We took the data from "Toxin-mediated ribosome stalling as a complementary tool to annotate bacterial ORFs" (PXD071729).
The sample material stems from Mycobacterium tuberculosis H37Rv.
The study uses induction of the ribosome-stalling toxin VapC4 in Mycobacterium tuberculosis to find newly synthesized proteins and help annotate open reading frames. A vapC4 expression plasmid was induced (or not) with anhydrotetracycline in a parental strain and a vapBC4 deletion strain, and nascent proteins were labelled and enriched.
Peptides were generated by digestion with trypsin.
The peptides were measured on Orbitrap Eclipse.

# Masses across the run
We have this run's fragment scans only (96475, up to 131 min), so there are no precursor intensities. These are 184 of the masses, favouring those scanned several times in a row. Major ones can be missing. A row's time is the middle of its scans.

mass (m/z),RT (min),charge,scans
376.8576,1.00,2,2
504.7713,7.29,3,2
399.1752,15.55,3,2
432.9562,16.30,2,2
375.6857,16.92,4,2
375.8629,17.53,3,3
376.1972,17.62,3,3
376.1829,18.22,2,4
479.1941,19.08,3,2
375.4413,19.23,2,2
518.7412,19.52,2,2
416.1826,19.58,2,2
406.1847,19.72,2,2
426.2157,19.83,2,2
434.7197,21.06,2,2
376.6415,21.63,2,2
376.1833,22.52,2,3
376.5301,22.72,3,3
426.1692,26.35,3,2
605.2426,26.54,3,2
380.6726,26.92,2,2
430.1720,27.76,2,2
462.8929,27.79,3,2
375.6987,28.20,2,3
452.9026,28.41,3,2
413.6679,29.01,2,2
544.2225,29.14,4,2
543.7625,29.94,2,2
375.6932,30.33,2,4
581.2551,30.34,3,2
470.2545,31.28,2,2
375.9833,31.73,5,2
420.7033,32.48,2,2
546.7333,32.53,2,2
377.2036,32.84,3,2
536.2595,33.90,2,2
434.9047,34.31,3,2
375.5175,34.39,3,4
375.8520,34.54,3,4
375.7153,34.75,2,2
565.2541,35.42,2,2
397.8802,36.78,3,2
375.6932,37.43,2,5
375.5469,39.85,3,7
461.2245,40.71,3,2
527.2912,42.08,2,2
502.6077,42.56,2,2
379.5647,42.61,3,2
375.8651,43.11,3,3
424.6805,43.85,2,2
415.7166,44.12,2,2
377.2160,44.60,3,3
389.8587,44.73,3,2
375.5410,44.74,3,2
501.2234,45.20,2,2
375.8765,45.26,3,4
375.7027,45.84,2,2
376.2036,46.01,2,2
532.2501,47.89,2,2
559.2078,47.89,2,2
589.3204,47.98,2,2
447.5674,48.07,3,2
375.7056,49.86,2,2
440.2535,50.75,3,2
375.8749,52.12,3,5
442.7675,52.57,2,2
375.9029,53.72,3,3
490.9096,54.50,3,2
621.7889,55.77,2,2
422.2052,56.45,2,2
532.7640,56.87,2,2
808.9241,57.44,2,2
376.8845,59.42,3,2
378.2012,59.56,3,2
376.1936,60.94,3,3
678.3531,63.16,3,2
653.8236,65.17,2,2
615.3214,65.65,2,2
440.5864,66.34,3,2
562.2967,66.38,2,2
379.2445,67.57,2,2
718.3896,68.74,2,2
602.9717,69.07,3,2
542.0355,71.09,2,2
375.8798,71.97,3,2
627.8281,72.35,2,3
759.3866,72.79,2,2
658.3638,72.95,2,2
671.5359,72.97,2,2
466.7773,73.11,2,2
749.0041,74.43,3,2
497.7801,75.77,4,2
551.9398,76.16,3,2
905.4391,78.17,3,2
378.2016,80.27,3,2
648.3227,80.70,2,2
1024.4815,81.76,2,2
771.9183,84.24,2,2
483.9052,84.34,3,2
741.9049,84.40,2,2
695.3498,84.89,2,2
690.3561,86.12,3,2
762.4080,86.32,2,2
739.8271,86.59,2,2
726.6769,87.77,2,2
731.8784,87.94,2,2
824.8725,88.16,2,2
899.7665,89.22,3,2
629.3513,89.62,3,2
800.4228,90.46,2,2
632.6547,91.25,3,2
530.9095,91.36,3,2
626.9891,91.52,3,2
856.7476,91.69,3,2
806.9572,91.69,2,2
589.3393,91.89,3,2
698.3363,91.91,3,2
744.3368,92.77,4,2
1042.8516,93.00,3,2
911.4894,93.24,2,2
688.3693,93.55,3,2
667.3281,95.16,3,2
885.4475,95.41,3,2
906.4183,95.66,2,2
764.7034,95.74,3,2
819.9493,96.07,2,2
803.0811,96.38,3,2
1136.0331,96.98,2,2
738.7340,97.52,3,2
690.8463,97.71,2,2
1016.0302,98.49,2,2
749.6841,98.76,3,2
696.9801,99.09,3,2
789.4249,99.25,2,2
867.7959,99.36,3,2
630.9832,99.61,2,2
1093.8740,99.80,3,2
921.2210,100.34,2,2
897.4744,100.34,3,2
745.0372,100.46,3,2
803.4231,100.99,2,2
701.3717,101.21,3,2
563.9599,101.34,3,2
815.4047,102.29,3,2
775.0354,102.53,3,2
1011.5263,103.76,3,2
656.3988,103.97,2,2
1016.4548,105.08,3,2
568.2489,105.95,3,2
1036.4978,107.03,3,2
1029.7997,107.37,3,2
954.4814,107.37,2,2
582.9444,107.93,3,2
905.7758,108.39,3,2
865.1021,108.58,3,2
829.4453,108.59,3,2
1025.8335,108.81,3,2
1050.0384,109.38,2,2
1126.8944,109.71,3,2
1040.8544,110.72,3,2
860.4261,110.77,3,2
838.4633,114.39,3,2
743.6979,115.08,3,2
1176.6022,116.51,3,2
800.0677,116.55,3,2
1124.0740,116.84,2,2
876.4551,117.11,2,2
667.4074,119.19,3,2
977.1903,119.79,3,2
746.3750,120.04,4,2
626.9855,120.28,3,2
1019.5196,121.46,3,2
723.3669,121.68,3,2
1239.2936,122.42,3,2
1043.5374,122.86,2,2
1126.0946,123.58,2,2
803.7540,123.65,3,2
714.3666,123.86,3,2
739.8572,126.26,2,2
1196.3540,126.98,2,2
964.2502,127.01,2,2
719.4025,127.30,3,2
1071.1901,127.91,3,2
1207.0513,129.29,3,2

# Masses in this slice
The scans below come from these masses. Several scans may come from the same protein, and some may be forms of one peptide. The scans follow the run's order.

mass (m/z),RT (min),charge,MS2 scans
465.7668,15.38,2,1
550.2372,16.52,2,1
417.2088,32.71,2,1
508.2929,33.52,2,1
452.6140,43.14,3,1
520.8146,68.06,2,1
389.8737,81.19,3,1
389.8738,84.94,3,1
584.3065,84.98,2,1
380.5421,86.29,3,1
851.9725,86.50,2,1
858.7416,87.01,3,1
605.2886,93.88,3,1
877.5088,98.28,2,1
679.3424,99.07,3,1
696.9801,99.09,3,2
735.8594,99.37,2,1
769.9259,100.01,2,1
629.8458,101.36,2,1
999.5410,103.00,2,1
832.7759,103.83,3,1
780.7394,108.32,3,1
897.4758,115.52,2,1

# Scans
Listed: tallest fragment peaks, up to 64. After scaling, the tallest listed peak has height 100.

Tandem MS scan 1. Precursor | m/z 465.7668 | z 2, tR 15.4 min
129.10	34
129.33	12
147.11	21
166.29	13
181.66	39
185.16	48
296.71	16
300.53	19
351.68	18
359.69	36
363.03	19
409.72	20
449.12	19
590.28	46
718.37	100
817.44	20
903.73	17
Call: IVKEQADK (prob. 0.90)
Protein: Citrate synthase 1 (gltA2, P9WPD5)
Annotation: y6 at 718.37; a2 at 185.16; y5 at 590.28; y6(2+) at 359.69; y1-H2O at 129.10; y1 at 147.11; y7 at 817.44

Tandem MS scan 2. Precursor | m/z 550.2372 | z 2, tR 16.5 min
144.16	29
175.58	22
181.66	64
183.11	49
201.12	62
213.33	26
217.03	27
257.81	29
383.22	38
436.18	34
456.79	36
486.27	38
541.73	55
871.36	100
Call: EVDEDEHAR (prob. 0.90)
Protein: UPF0434 protein Rv1684 (Rv1684, O33186)
Annotation: y7 at 871.36; a2 at 201.12; y3 at 383.22; y7(2+) at 436.18

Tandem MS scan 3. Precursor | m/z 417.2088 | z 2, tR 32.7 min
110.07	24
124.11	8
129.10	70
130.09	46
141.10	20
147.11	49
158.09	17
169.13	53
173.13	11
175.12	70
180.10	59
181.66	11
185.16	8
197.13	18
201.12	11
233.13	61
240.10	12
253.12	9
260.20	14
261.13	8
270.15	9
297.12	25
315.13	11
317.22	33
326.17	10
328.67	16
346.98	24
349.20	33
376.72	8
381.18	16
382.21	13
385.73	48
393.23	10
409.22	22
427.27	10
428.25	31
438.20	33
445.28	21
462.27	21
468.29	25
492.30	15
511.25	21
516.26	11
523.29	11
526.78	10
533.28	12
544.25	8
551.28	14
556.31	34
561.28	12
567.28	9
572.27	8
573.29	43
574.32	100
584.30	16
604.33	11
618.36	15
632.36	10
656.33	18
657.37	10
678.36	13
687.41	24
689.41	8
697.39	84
Call: LM(+15.99)GFGHR (prob. 0.90)
Protein: Citrate synthase 1 (gltA2, P9WPD5) (or a close relative)
Annotation: y1 at 175.12; a2 at 233.13; y5 at 573.29; immonium H at 110.07; b2-CH4SO at 197.13; y6-CH4SO at 656.33; y1-NH3 at 158.09; y4 at 516.26; b2 at 261.13

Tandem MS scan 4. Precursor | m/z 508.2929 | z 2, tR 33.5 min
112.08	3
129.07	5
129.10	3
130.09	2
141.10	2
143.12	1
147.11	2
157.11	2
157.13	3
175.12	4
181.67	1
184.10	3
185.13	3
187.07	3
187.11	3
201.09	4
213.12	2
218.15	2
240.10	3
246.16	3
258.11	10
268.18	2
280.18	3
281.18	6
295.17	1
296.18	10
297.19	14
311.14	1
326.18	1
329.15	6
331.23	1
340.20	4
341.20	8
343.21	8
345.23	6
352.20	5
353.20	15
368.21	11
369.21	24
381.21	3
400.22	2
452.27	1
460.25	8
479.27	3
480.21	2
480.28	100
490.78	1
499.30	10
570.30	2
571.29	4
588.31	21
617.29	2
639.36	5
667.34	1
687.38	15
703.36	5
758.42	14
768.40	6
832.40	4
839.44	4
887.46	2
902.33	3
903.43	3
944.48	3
Call: EQADKILAK (prob. 0.90)
Protein: Citrate synthase 1 (gltA2, P9WPD5)
Annotation: b2 at 258.11; b3 at 329.15; b2-H2O at 240.10; y1-H2O at 129.10; y1-NH3 at 130.09; y1 at 147.11; y2 at 218.15; y3 at 331.23; b6-H2O at 667.34; b3-H2O at 311.14
Probable co-eluting peptide: AGEAVQDVAR [z=2] - b2 at 129.07; y1 at 175.12; y2 at 246.16; y3 at 345.23; y4 at 460.25; y5 at 588.31; y6 at 687.38; y8 at 887.46; y9 at 944.48

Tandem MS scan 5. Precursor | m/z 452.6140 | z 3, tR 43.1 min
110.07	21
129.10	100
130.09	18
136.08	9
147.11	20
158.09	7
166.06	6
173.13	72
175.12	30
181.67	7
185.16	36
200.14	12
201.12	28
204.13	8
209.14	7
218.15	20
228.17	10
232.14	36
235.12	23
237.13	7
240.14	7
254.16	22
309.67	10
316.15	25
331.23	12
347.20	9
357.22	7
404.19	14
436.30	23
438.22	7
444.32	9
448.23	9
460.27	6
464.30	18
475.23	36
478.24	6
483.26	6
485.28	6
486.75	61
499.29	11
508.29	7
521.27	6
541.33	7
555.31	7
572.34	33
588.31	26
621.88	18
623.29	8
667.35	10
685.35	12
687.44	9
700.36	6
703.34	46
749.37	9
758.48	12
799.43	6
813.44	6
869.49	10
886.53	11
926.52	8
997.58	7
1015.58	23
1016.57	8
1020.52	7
Compared with scan 4, the neutral mass is about 340.25 Da heavier. The peaks in common include scan 4's y1, y2 and y3.
Call: IVKEQADKILAK (prob. 0.99)
Protein: Citrate synthase 1 (gltA2, P9WPD5)
Annotation: y1-H2O at 129.10; a2 at 185.16; y10(2+) at 572.34; y2-NH3 at 201.12; y9 at 1015.58; y1 at 147.11; y2 at 218.15; y11(2+) at 621.88; y1-NH3 at 130.09; y3 at 331.23; y2-H2O at 200.14; y7 at 758.48; y9-H2O(2+) at 499.29; y8 at 886.53; y4 at 444.32; y6 at 687.44; y9(2+) at 508.29

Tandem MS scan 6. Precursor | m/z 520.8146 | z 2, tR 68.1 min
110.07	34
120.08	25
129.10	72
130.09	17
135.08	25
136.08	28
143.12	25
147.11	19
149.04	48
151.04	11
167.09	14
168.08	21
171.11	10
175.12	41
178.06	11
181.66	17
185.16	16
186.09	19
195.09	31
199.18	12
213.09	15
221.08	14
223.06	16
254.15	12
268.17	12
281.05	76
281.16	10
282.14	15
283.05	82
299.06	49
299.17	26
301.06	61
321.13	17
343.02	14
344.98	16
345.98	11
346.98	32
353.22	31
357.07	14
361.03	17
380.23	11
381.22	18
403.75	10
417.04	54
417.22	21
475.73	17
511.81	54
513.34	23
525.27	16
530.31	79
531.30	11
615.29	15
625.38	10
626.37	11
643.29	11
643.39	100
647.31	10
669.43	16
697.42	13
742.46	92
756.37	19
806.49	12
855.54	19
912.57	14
Call: QGIVLLQNR (prob. 0.99)
Protein: Probable beta-glucosidase BglS (Gentiobiase) (Cellobiase) (Beta-D-glucoside glucohydrolase) (bglS, O07430)
Annotation: y5 at 643.39; y6 at 742.46; y4 at 530.31; parent-H2O(2+) at 511.81; y1 at 175.12; b3 at 299.17; b2-H2O at 168.08; y3 at 417.22; y7 at 855.54; b2 at 186.09; b4-NH3 at 381.22; b3-NH3 at 282.14; y8 at 912.57; b4-H2O at 380.23; b3-H2O at 281.16
Probable co-eluting peptide: GHYEGVLHGVPIGVK [z=3] - y1 at 147.11; b2 at 195.09; y5 at 513.34; b6 at 643.29; y7 at 669.43; b7 at 756.37; y8 at 806.49

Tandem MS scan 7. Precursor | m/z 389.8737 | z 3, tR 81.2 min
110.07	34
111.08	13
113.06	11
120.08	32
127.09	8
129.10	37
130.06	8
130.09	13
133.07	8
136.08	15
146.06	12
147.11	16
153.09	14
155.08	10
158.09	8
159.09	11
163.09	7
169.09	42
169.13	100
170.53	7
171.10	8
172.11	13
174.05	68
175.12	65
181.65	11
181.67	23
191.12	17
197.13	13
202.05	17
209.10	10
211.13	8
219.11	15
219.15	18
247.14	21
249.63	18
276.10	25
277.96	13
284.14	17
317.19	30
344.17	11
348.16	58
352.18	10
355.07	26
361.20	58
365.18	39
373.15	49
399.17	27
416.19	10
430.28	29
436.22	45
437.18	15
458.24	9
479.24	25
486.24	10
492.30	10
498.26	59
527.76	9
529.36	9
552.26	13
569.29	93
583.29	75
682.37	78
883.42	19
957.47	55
Call: LPGW(+31.99)IAHWR (prob. 0.90)
Protein: Citrate synthase 1 (gltA2, P9WPD5)
Annotation: y4 at 569.29; y5 at 682.37; y1 at 175.12; y3 at 498.26; y2 at 361.20; y7 at 957.47; internal PGW(+31.99) at 373.15; immonium H at 110.07; y7(2+) at 479.24; y6-NH3 at 883.42; y3(2+) at 249.63; y4-NH3 at 552.26; immonium W at 159.09; y2-NH3 at 344.17; y8(3+) at 352.18; b4 at 486.24; y8(2+) at 527.76; a4 at 458.24; y1-NH3 at 158.09

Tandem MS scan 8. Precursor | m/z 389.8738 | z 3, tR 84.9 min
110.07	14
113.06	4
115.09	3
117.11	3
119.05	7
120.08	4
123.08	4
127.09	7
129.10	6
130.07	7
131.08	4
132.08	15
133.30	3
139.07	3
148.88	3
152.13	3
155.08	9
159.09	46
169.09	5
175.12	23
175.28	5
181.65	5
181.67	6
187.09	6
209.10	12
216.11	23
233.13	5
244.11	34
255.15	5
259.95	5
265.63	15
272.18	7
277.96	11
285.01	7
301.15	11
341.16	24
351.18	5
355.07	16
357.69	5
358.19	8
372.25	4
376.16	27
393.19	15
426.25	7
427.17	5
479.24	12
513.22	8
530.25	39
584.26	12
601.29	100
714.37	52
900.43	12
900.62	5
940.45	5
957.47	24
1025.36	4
Same precursor as scan 7, but 4 min later. A modification may sit on another residue here, which would move the fragments between the two sites. Recurring here: that scan's y1, y7 and y7(2+).
Call: LPGWIAHW(+31.99)R (prob. 0.90)
Protein: Citrate synthase 1 (gltA2, P9WPD5)
Annotation: y4 at 601.29; y5 at 714.37; immonium W at 159.09; y3 at 530.25; internal GW at 244.11; y2-NH3 at 376.16; internal PGW at 341.16; y7 at 957.47; internal GW-CO at 216.11; y1 at 175.12; y2 at 393.19; y3(2+) at 265.63; immonium H at 110.07; y4-NH3 at 584.26; y7(2+) at 479.24; internal AH at 209.10; y4(2+) at 301.15; internal PG at 155.08; y3-NH3 at 513.22; internal PG-CO at 127.09; internal AHW(+31.99) at 427.17; y5(2+) at 357.69; y7-NH3 at 940.45

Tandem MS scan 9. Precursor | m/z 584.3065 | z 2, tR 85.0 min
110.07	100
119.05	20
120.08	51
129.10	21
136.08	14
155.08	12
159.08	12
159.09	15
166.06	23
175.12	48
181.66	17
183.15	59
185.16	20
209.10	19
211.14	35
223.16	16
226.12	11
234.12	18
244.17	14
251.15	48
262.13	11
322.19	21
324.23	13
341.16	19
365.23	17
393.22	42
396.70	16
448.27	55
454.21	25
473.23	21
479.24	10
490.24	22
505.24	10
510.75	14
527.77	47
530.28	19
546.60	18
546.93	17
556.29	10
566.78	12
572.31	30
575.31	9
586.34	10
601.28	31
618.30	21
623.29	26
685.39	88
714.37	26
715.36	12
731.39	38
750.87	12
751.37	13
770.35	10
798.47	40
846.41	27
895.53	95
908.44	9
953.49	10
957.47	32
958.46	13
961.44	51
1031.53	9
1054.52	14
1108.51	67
Same neutral mass as scan 7, at another charge, but 4 min later. A modification may sit on another residue here, which would move the fragments between the two sites. Recurring here: that scan's y1, y7, y7(2+) and y8(2+).
Call: LPGWIAHW(+31.99)R (prob. 0.85)
Protein: Citrate synthase 1 (gltA2, P9WPD5)
Annotation: immonium H at 110.07; a2 at 183.15; y1 at 175.12; y8(2+) at 527.77; b2 at 211.14; y7 at 957.47; y4 at 601.28; y5 at 714.37; internal IAH at 322.19; internal PGW at 341.16; immonium W at 159.09; y8 at 1054.52; y7(2+) at 479.24; parent-H2O(2+) at 575.31

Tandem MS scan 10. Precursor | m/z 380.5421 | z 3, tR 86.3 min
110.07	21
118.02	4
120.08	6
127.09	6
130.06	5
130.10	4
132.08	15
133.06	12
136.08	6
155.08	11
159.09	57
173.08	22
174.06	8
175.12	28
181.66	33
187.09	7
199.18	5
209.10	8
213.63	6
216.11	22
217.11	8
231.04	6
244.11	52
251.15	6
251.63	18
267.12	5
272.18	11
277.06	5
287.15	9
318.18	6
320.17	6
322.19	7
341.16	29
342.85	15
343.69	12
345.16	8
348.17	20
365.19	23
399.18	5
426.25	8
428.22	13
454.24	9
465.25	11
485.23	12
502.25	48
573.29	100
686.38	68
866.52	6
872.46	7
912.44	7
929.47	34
Relative to scan 9, the neutral mass is about 27.99 Da lighter. The peaks in common include that scan's y1. Moved by the same mass, divided by the ion's charge: that scan's y4 to 573.29, y5 to 686.38, y7 to 929.47, y7(2+) to 465.25.
Call: LPGWIAHW(+3.99)R (prob. 0.90)
Protein: Citrate synthase 1 (gltA2, P9WPD5)
Annotation: y4 at 573.29; y5 at 686.38; immonium W at 159.09; internal GW at 244.11; y3 at 502.25; y7 at 929.47; internal PGW at 341.16; y1 at 175.12; y2 at 365.19; internal GW-CO at 216.11; immonium H at 110.07; y2-NH3 at 348.17; y3(2+) at 251.63; y8(3+) at 342.85; y6-NH3(2+) at 428.22; y3-NH3 at 485.23; y5(2+) at 343.69; internal PG at 155.08; y7(2+) at 465.25; b4 at 454.24; y4(2+) at 287.15; a4 at 426.25; internal AH at 209.10; internal IAH at 322.19; y6 at 872.46; y7-NH3 at 912.44; internal PG-CO at 127.09; internal AHW(+3.99) at 399.18

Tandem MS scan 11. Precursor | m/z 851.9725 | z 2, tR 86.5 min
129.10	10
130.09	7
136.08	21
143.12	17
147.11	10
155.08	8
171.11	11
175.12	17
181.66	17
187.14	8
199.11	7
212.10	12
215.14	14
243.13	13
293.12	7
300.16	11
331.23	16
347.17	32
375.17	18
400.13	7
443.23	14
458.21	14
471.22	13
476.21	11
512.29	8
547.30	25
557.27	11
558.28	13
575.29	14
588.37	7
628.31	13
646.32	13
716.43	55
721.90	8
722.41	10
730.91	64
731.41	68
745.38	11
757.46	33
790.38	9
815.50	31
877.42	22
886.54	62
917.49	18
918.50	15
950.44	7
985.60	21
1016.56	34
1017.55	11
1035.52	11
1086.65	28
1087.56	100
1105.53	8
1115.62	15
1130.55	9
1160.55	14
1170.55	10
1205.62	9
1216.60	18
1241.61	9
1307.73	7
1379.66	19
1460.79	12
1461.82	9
Call: IEPGGYTVAVGASAVALK (prob. 0.99)
Protein: Probable beta-glucosidase BglS (Gentiobiase) (Cellobiase) (Beta-D-glucoside glucohydrolase) (bglS, O07430)
Annotation: y16(2+) iso1 at 731.41; y16(2+) at 730.91; y10 at 886.54; y8 at 716.43; y9 at 815.50; y12 at 1086.65; y11 at 985.60; immonium Y at 136.08; internal PGGY at 375.17; y3 at 331.23; a2 at 215.14; internal PGGYTV at 575.29; b2 at 243.13; internal PGG at 212.10; y16 at 1460.79; internal PGGYT at 476.21; y1-H2O at 129.10; y1 at 147.11; y16-NH3(2+) at 722.41; y16-H2O(2+) at 721.90; y1-NH3 at 130.09; y6 at 588.37
Probable co-eluting peptide: AVEC(+57.02)QVVC(+57.02)PPFVAVK [z=2] - b2 at 171.11; b3 at 300.16; y7 at 757.46; y8 at 917.49; y9 at 1016.56

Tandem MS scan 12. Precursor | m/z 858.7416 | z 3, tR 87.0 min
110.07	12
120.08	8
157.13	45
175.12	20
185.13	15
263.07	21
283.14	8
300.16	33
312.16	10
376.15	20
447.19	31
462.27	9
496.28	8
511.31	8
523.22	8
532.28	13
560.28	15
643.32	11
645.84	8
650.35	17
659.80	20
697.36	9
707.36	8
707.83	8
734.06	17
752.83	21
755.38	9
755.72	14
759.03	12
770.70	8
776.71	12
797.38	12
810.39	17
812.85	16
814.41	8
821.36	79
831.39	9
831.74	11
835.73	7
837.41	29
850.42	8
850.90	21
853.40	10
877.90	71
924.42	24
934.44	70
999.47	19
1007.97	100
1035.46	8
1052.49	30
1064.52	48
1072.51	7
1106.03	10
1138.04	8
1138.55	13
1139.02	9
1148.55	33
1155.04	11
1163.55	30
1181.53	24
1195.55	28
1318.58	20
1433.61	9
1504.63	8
Call: ALDM(+15.99)LFILHADHEQNC(+57.02)STSTVR (prob. 0.99)
Protein: Citrate synthase 1 (gltA2, P9WPD5)
Annotation: y17(2+) at 1007.97; y14(2+) at 821.36; y15(2+) at 877.90; y16(2+) at 934.44; y18(2+) at 1064.52; a2 at 157.13; b3 at 300.16; b4 at 447.19; y20-CH4SO(2+) at 1163.55; y9 at 1052.49; parent-CH4SO(3+) at 837.41; y20(2+) at 1195.55; y8 at 924.42; y10 at 1181.53; internal DM(+15.99) at 263.07; y13(2+) at 752.83; internal LDM(+15.99) at 376.15; y1 at 175.12; y11(2+) at 659.80; y11 at 1318.58; y17-NH3(2+) at 999.47; y6 at 650.35; y7 at 810.39; y14-NH3(2+) at 812.85; b2 at 185.13; b5 at 560.28; y19(2+) iso1 at 1138.55; a5 at 532.28; y19(3+) at 759.03; immonium H at 110.07; y19-CH4SO(2+) at 1106.03; y12 at 1433.61; y4 at 462.27; internal DM(+15.99)LF at 523.22; immonium F at 120.08; y13 at 1504.63; b5-CH4SO at 496.28; y9-NH3 at 1035.46; y19(2+) at 1138.04; internal FILH at 511.31

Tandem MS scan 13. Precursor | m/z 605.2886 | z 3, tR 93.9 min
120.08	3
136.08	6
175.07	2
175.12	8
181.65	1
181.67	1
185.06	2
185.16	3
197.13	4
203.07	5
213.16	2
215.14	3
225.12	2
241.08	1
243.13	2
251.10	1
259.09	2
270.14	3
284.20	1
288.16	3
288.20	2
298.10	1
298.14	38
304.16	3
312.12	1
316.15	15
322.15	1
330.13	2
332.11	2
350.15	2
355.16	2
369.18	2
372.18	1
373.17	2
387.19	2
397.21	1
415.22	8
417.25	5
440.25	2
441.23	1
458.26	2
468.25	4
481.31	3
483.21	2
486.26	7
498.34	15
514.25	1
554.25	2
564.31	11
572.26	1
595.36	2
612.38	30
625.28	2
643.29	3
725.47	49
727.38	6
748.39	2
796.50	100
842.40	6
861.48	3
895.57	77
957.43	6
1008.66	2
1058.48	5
Call: ELEEAALTDDYFIER (prob. 0.99)
Protein: Citrate synthase 1 (gltA2, P9WPD5)
Annotation: y4 at 564.31; y1 at 175.12; y6 at 842.40; y5 at 727.38; y7 at 957.43; immonium Y at 136.08; y3 at 417.25; y8 at 1058.48; y2 at 304.16; immonium F at 120.08; b6 at 643.29; a2 at 215.14; b5-H2O at 554.25; b4-H2O at 483.21; b2 at 243.13; b2-H2O at 225.12; b6-H2O at 625.28; b5 at 572.26; b3 at 372.18
Probable co-eluting peptide: DSIVAINPLIR [z=2] - b2 at 203.07; y2 at 288.20; b3 at 316.15; b4 at 415.22; b5 at 486.26; y4 at 498.34; y5 at 612.38; y6 at 725.47; y7 at 796.50; y8 at 895.57; y9 at 1008.66

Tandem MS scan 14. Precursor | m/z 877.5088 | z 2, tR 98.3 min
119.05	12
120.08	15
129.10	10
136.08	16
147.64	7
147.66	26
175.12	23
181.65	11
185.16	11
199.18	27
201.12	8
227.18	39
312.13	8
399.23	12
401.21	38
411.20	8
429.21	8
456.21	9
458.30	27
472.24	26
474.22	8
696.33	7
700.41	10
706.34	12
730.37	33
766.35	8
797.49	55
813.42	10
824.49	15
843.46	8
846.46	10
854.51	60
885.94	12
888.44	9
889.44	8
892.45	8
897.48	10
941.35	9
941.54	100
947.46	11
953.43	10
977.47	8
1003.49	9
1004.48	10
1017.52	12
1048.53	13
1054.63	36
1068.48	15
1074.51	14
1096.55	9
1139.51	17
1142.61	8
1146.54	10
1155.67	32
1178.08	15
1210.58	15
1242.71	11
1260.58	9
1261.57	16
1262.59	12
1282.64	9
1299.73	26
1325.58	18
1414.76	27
Call: ILIDGSTLSGPPLTTLR (prob. 0.99)
Protein: 4'-phosphopantetheinyl transferase PptT (pptT, O33336)
Annotation: y9 at 941.54; y8 at 854.51; y7 at 797.49; b2 at 227.18; y10 at 1054.63; y11 at 1155.67; y14 at 1414.76; a2 at 199.18; y13 at 1299.73; y1 at 175.12; internal LIDG at 399.23; y12 at 1242.71

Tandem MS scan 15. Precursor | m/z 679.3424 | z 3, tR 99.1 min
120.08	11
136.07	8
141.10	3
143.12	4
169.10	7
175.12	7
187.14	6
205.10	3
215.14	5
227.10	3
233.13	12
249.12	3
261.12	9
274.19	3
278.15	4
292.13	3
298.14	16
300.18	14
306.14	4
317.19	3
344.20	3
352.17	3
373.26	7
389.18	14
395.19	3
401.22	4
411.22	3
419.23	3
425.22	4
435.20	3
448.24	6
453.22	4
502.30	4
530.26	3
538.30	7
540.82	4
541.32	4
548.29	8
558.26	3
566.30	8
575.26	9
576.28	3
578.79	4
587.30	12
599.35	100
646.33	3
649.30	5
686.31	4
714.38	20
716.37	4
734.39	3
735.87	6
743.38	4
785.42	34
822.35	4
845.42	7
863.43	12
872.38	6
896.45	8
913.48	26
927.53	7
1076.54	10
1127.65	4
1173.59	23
Call: LTFGFPAEPYQADPEVVR (prob. 0.99)
Protein: Citrate synthase 1 (gltA2, P9WPD5)
Annotation: y5 at 599.35; y7 at 785.42; y8 at 913.48; y10 at 1173.59; y6 at 714.38; internal PAE at 298.14; y5(2+) at 300.18; internal PYQ at 389.18; internal PY-CO at 233.13; y10(2+) at 587.30; b8 at 863.43; immonium F at 120.08; y9 at 1076.54; internal PY at 261.12; b5-H2O at 548.29; y8-NH3 at 896.45; immonium Y at 136.07; b5 at 566.30; y1 at 175.12; internal PA at 169.10; b8-H2O at 845.42; y3 at 373.26; a5 at 538.30; y8-H2O(2+) at 448.24; y13(2+) at 735.87; a2 at 187.14; b2 at 215.14; y10-NH3(2+) at 578.79; b4-H2O at 401.22; y4 at 502.30; internal TFG at 306.14; internal PAEPYQ at 686.31; internal TFGF at 453.22; b4 at 419.23; b7 at 734.39; internal EP at 227.10; internal TF at 249.12; internal PA-CO at 141.10; internal PAEPY at 558.26; internal FG at 205.10; y9-NH3(2+) at 530.26; y2 at 274.19; internal FGF at 352.17; internal PAEP at 395.19; internal YQ at 292.13; b3-H2O at 344.20

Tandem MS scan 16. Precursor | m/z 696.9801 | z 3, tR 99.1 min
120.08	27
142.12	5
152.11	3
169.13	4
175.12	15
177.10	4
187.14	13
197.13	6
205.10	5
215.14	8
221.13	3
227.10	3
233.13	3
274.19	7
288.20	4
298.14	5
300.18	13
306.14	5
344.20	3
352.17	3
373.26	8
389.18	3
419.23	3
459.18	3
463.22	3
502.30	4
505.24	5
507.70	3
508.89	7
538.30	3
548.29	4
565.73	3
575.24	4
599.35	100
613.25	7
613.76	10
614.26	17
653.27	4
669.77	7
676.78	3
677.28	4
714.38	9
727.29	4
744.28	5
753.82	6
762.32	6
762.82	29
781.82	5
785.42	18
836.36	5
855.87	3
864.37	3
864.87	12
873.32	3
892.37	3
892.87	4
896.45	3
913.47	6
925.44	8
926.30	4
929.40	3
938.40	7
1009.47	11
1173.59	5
Relative to scan 15, this peptide measures about 52.91 Da heavier. Shared peaks include scan 15's y3, y4, y5, y5(2+), y6, y7, y8 and y10. Moved by the same mass, divided by the ion's charge: that scan's y13(2+) to 762.32.
Call: LTFGFPAEPYQADPEVVR + an iron(III) ion in place of three protons (+52.911 Da) (site open) (prob. 0.90)
Protein: Citrate synthase 1 (gltA2, P9WPD5)
Annotation: y5 at 599.35; immonium F at 120.08; y7 at 785.42; y1 at 175.12; a2 at 187.14; y5(2+) at 300.18; y6 at 714.38; b2 at 215.14; y3 at 373.26; y2 at 274.19; b2-H2O at 197.13; y13(2+) at 762.32; y8 at 913.47; y10 at 1173.59; internal FG at 205.10; internal TFG at 306.14; y4 at 502.30; internal PYQAD at 575.24; b5-H2O at 548.29; internal FG-CO at 177.10; b3-H2O at 344.20; internal PYQ at 389.18; y8-NH3 at 896.45; internal PE at 227.10; internal FGF at 352.17; y15(2+) at 864.37; b4 at 419.23; y16-NH3(2+) at 929.40

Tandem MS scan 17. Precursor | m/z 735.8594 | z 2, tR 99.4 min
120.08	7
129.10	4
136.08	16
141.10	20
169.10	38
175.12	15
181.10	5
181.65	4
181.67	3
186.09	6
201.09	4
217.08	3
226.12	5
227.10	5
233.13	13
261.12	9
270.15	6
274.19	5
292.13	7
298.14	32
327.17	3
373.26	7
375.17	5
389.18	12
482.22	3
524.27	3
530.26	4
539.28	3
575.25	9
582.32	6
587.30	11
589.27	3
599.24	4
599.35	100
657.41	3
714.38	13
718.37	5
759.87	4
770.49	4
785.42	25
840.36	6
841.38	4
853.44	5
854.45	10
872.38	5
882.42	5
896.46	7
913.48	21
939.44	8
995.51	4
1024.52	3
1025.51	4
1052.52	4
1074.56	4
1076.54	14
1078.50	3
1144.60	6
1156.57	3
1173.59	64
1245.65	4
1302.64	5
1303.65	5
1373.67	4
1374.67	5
Relative to scan 15, this peptide measures about 565.30 Da lighter. Recurring here: scan 15's y3, y5, y6, y7, y8, y9, y10 and y10(2+).
Call: PAEPYQADPEVVR (prob. 0.90)
Protein: Citrate synthase 1 (gltA2, P9WPD5)
Annotation: y5 at 599.35; y10 at 1173.59; b2 at 169.10; b3 at 298.14; y7 at 785.42; y8 at 913.48; a2 at 141.10; immonium Y at 136.08; y1 at 175.12; y9 at 1076.54; y6 at 714.38; internal PY-CO at 233.13; internal PYQ at 389.18; y10(2+) at 587.30; internal PYQAD at 575.25; internal PY at 261.12; y8-NH3 at 896.46; y3 at 373.26; internal YQ at 292.13; a3 at 270.15; y5-NH3 at 582.32; internal EP at 227.10; y2 at 274.19; y12 iso1 at 1374.67; b8 at 872.38; y11 iso1 at 1303.65; y11 at 1302.64; y12 at 1373.67; internal AE at 201.09; y9-NH3(2+) at 530.26; y10-NH3 at 1156.57

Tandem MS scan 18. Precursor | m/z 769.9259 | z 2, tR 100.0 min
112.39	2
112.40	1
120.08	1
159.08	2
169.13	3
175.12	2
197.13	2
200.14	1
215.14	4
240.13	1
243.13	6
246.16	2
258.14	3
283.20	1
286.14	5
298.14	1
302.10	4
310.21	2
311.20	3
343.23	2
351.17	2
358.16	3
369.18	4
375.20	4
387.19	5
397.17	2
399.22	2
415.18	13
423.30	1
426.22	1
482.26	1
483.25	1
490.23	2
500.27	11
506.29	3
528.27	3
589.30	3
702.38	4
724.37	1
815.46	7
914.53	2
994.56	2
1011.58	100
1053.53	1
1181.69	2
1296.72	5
Call: IEDGIPVLLVDEAR (prob. 0.99)
Protein: UPF0434 protein Rv1684 (Rv1684, O33186)
Annotation: y9 at 1011.58; b4 at 415.18; a5 at 500.27; y7 at 815.46; b2 at 243.13; internal DGI at 286.14; y12 at 1296.72; a4 at 387.19; y6 at 702.38; a2 at 215.14; y3 at 375.20; internal EDG at 302.10; b3 at 358.16; y9(2+) at 506.29; internal PV-CO at 169.13; y5 at 589.30; b5 at 528.27; y2 at 246.16; internal PV at 197.13; y11 at 1181.69; y8 at 914.53; b4-H2O at 397.17; y4 at 490.23; y1 at 175.12; y9-NH3 at 994.56; internal IPV at 310.21; internal IPVL at 423.30

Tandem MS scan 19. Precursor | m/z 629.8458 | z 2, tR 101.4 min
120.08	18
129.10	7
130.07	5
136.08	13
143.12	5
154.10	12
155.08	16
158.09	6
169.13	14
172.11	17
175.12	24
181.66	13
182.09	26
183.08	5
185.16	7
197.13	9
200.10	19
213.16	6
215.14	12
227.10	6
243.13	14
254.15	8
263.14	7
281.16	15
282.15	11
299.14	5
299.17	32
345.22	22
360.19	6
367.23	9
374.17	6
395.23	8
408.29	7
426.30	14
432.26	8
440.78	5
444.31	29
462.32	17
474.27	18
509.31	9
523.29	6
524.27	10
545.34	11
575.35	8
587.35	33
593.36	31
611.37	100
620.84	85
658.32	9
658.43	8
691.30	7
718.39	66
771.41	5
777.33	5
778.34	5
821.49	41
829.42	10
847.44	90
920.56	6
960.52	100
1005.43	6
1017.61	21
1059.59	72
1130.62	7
Call: QAVLEMLEGIR (prob. 0.99)
Protein: Citrate synthase 1 (gltA2, P9WPD5)
Annotation: y8 at 960.52; y7 at 847.44; parent-H2O(2+) at 620.84; y9 at 1059.59; y6 at 718.39; y5 at 587.35; b3 at 299.17; b2-H2O at 182.09; y1 at 175.12; y3 at 345.22; b2 at 200.10; y4 at 474.27; a2 at 172.11; b3-H2O at 281.16; internal LE at 243.13; internal LE-CO at 215.14; b3-NH3 at 282.15; b5-NH3 at 524.27; y7-H2O at 829.42; b4-NH3 at 395.23; y10 at 1130.62; internal VL-CO at 185.16; b5-H2O at 523.29; internal VL at 213.16; y1-NH3 at 158.09; b2-NH3 at 183.08

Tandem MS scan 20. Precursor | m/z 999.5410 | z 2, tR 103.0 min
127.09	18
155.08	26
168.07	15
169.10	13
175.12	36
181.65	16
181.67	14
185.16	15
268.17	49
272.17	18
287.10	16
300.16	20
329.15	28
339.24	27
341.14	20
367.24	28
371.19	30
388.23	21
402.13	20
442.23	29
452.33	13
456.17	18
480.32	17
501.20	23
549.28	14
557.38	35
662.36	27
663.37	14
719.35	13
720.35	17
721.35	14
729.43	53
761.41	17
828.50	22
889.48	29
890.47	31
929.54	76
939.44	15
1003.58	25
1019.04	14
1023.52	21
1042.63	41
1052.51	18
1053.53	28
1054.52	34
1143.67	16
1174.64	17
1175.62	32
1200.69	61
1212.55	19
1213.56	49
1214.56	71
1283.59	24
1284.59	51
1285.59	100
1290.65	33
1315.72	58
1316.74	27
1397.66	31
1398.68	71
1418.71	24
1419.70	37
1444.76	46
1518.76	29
Call: GPLVLVEDGDIQ(+0.98)VLYNPR (prob. 0.60); GPLVLVEDGDIQVLYNPR selected as M+1 (prob. 0.30)
Protein: UPF0434 protein Rv1684 (Rv1684, O33186)
Annotation (first sequence): b3 at 268.17; y12 at 1419.70; y1 at 175.12; y11 at 1290.65; y10 at 1175.62; y7 at 890.47; y13 at 1518.76; b4 at 367.24; a4 at 339.24; y5 at 662.36; b2 at 155.08; y8 at 1003.58; y2 at 272.17; a2 at 127.09; b5 at 480.32; y4 at 549.28; a5 at 452.33

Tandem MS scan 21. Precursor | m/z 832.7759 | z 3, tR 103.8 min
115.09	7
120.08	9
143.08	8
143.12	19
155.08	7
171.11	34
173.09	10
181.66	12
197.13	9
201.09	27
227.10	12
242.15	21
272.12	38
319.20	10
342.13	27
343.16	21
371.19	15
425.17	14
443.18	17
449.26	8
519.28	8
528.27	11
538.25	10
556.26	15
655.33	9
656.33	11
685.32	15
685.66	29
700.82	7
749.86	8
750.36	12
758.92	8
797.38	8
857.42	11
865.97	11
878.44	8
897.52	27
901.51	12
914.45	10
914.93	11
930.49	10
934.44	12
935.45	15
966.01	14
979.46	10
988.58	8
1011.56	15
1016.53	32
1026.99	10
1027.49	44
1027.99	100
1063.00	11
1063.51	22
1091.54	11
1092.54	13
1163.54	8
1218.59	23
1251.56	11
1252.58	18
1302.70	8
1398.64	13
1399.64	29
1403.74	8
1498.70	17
Call: RLPNAQFEFDPGINPAEAVLAAR (prob. 0.55)
Protein: Probable beta-glucosidase BglS (Gentiobiase) (Cellobiase) (Beta-D-glucoside glucohydrolase) (bglS, O07430), if the peptide is right
Annotation: y9 at 897.52; b10 at 1218.59; y10 at 1011.56; immonium F at 120.08; y9(2+) at 449.26
Probable co-eluting peptide: VAAEAPEDTIVFC(+57.02)GVHFMAETAK [z=3] - b2 at 171.11; b3 at 242.15; y3 at 319.20; b4 at 371.19; y5 at 519.28; y7 at 797.38; y8 at 934.44

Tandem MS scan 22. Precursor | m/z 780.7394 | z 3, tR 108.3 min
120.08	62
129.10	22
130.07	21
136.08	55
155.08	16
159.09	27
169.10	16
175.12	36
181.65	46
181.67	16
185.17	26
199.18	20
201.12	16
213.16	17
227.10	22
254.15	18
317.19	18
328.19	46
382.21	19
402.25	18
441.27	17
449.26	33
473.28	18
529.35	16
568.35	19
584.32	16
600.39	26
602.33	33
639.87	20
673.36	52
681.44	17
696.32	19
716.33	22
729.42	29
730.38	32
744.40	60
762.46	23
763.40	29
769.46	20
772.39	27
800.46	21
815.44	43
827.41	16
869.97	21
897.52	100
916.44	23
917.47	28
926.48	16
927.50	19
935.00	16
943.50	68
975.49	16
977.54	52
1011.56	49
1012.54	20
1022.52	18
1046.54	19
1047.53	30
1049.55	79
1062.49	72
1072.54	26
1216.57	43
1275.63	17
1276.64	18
Call: LPNAQFEFDPGINPAEAVLAAR (prob. 0.90)
Protein: Probable beta-glucosidase BglS (Gentiobiase) (Cellobiase) (Beta-D-glucoside glucohydrolase) (bglS, O07430)
Annotation: y9 at 897.52; b9 at 1062.49; immonium F at 120.08; y10 at 1011.56; b11 at 1216.57; y1 at 175.12; y9(2+) at 449.26; y7 at 729.42; y6 at 600.39; y8 at 800.46; y13(2+) at 639.87; internal PGIN at 382.21; y3 at 317.19; y5 at 529.35

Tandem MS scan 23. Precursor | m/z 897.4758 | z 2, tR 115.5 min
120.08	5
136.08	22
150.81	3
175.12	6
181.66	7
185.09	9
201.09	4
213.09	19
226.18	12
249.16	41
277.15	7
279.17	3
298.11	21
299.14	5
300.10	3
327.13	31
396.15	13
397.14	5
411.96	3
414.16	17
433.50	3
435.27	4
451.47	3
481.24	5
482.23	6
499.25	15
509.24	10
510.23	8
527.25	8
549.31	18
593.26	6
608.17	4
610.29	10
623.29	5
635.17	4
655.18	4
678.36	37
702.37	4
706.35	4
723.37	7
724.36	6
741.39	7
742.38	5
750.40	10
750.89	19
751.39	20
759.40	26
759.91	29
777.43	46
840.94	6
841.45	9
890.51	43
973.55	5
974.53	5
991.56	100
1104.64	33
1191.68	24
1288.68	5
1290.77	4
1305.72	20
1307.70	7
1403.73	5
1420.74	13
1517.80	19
Call: LYPDNSLTLVENFLR (prob. 0.99)
Protein: Citrate synthase 1 (gltA2, P9WPD5)
Annotation: y8 at 991.56; y6 at 777.43; y7 at 890.51; a2 at 249.16; y5 at 678.36; y9 at 1104.64; internal PDN at 327.13; y13(2+) iso1 at 759.91; y13(2+) at 759.40; y10 at 1191.68; immonium Y at 136.08; y13-NH3(2+) iso1 at 751.39; y11 at 1305.72; y13 at 1517.80; internal PD at 213.09; y13-NH3(2+) at 750.89; y4 at 549.31; internal PDNS at 414.16; y12 at 1420.74; y13-H2O(2+) at 750.40; y14(2+) iso1 at 841.45; internal PD-CO at 185.09; internal PDNSL at 527.25; b2 at 277.15; y14(2+) at 840.94; y1 at 175.12; y12-NH3 at 1403.73; y8-NH3 at 974.53; y8-H2O at 973.55; y11-NH3 at 1288.68; immonium F at 120.08; y3 at 435.27; y12-NH3(2+) at 702.37

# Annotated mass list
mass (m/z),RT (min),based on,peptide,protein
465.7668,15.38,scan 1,IVKEQADK,gltA2
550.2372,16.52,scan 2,EVDEDEHAR,UPF0434 protein Rv1684 (O33186)
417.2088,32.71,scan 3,LM(+15.99)GFGHR,gltA2 (or a close relative)
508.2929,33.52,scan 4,EQADKILAK,gltA2
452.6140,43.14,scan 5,IVKEQADKILAK,gltA2
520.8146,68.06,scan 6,QGIVLLQNR,bglS
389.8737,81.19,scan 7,LPGW(+31.99)IAHWR,gltA2
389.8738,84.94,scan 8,LPGWIAHW(+31.99)R,gltA2
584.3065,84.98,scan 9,LPGWIAHW(+31.99)R,gltA2
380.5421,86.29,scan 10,LPGWIAHW(+3.99)R,gltA2
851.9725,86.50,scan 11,IEPGGYTVAVGASAVALK,bglS
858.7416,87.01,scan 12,ALDM(+15.99)LFILHADHEQNC(+57.02)STSTVR,gltA2
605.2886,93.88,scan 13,ELEEAALTDDYFIER,gltA2
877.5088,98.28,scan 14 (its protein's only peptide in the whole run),ILIDGSTLSGPPLTTLR,pptT (rests on one peptide)
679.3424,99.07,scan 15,LTFGFPAEPYQADPEVVR,gltA2
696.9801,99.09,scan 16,"LTFGFPAEPYQADPEVVR, carrying an iron(III) ion in place of three protons (+52.911 Da) at an undetermined site",gltA2
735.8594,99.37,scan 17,PAEPYQADPEVVR,gltA2
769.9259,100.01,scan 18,IEDGIPVLLVDEAR,UPF0434 protein Rv1684 (O33186)
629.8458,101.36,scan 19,QAVLEMLEGIR,gltA2
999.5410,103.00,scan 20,GPLVLVEDGDIQ(+0.98)VLYNPR (uncertain),UPF0434 protein Rv1684 (O33186)
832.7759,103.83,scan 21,RLPNAQFEFDPGINPAEAVLAAR (uncertain),"bglS, if the peptide is right"
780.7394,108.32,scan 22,LPNAQFEFDPGINPAEAVLAAR,bglS
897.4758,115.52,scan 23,LYPDNSLTLVENFLR,gltA2

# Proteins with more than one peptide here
- Scans 1, 3, 4, 5, 7, 8, 9, 10, 12, 13, 15, 16, 17, 19 and 23: 11 peptides of Citrate synthase 1 (gltA2, P9WPD5). These scans cover residues 188-242, 272-282, 304-310, 321-332, 345-359 and 392-400 of its 431 residues. 1 of the peptides could also come from a close relative.
- Scans 2, 18 and 20: 3 peptides of UPF0434 protein Rv1684 (Rv1684, O33186). These scans cover residues 17-34 and 41-63 of its 74 residues.
- Scans 6, 11 and 22: 3 peptides of Probable beta-glucosidase BglS (Gentiobiase) (Cellobiase) (Beta-D-glucoside glucohydrolase) (bglS, O07430). These scans cover residues 323-331, 403-424 and 660-677 of its 691 residues. Scan 21 may belong here too.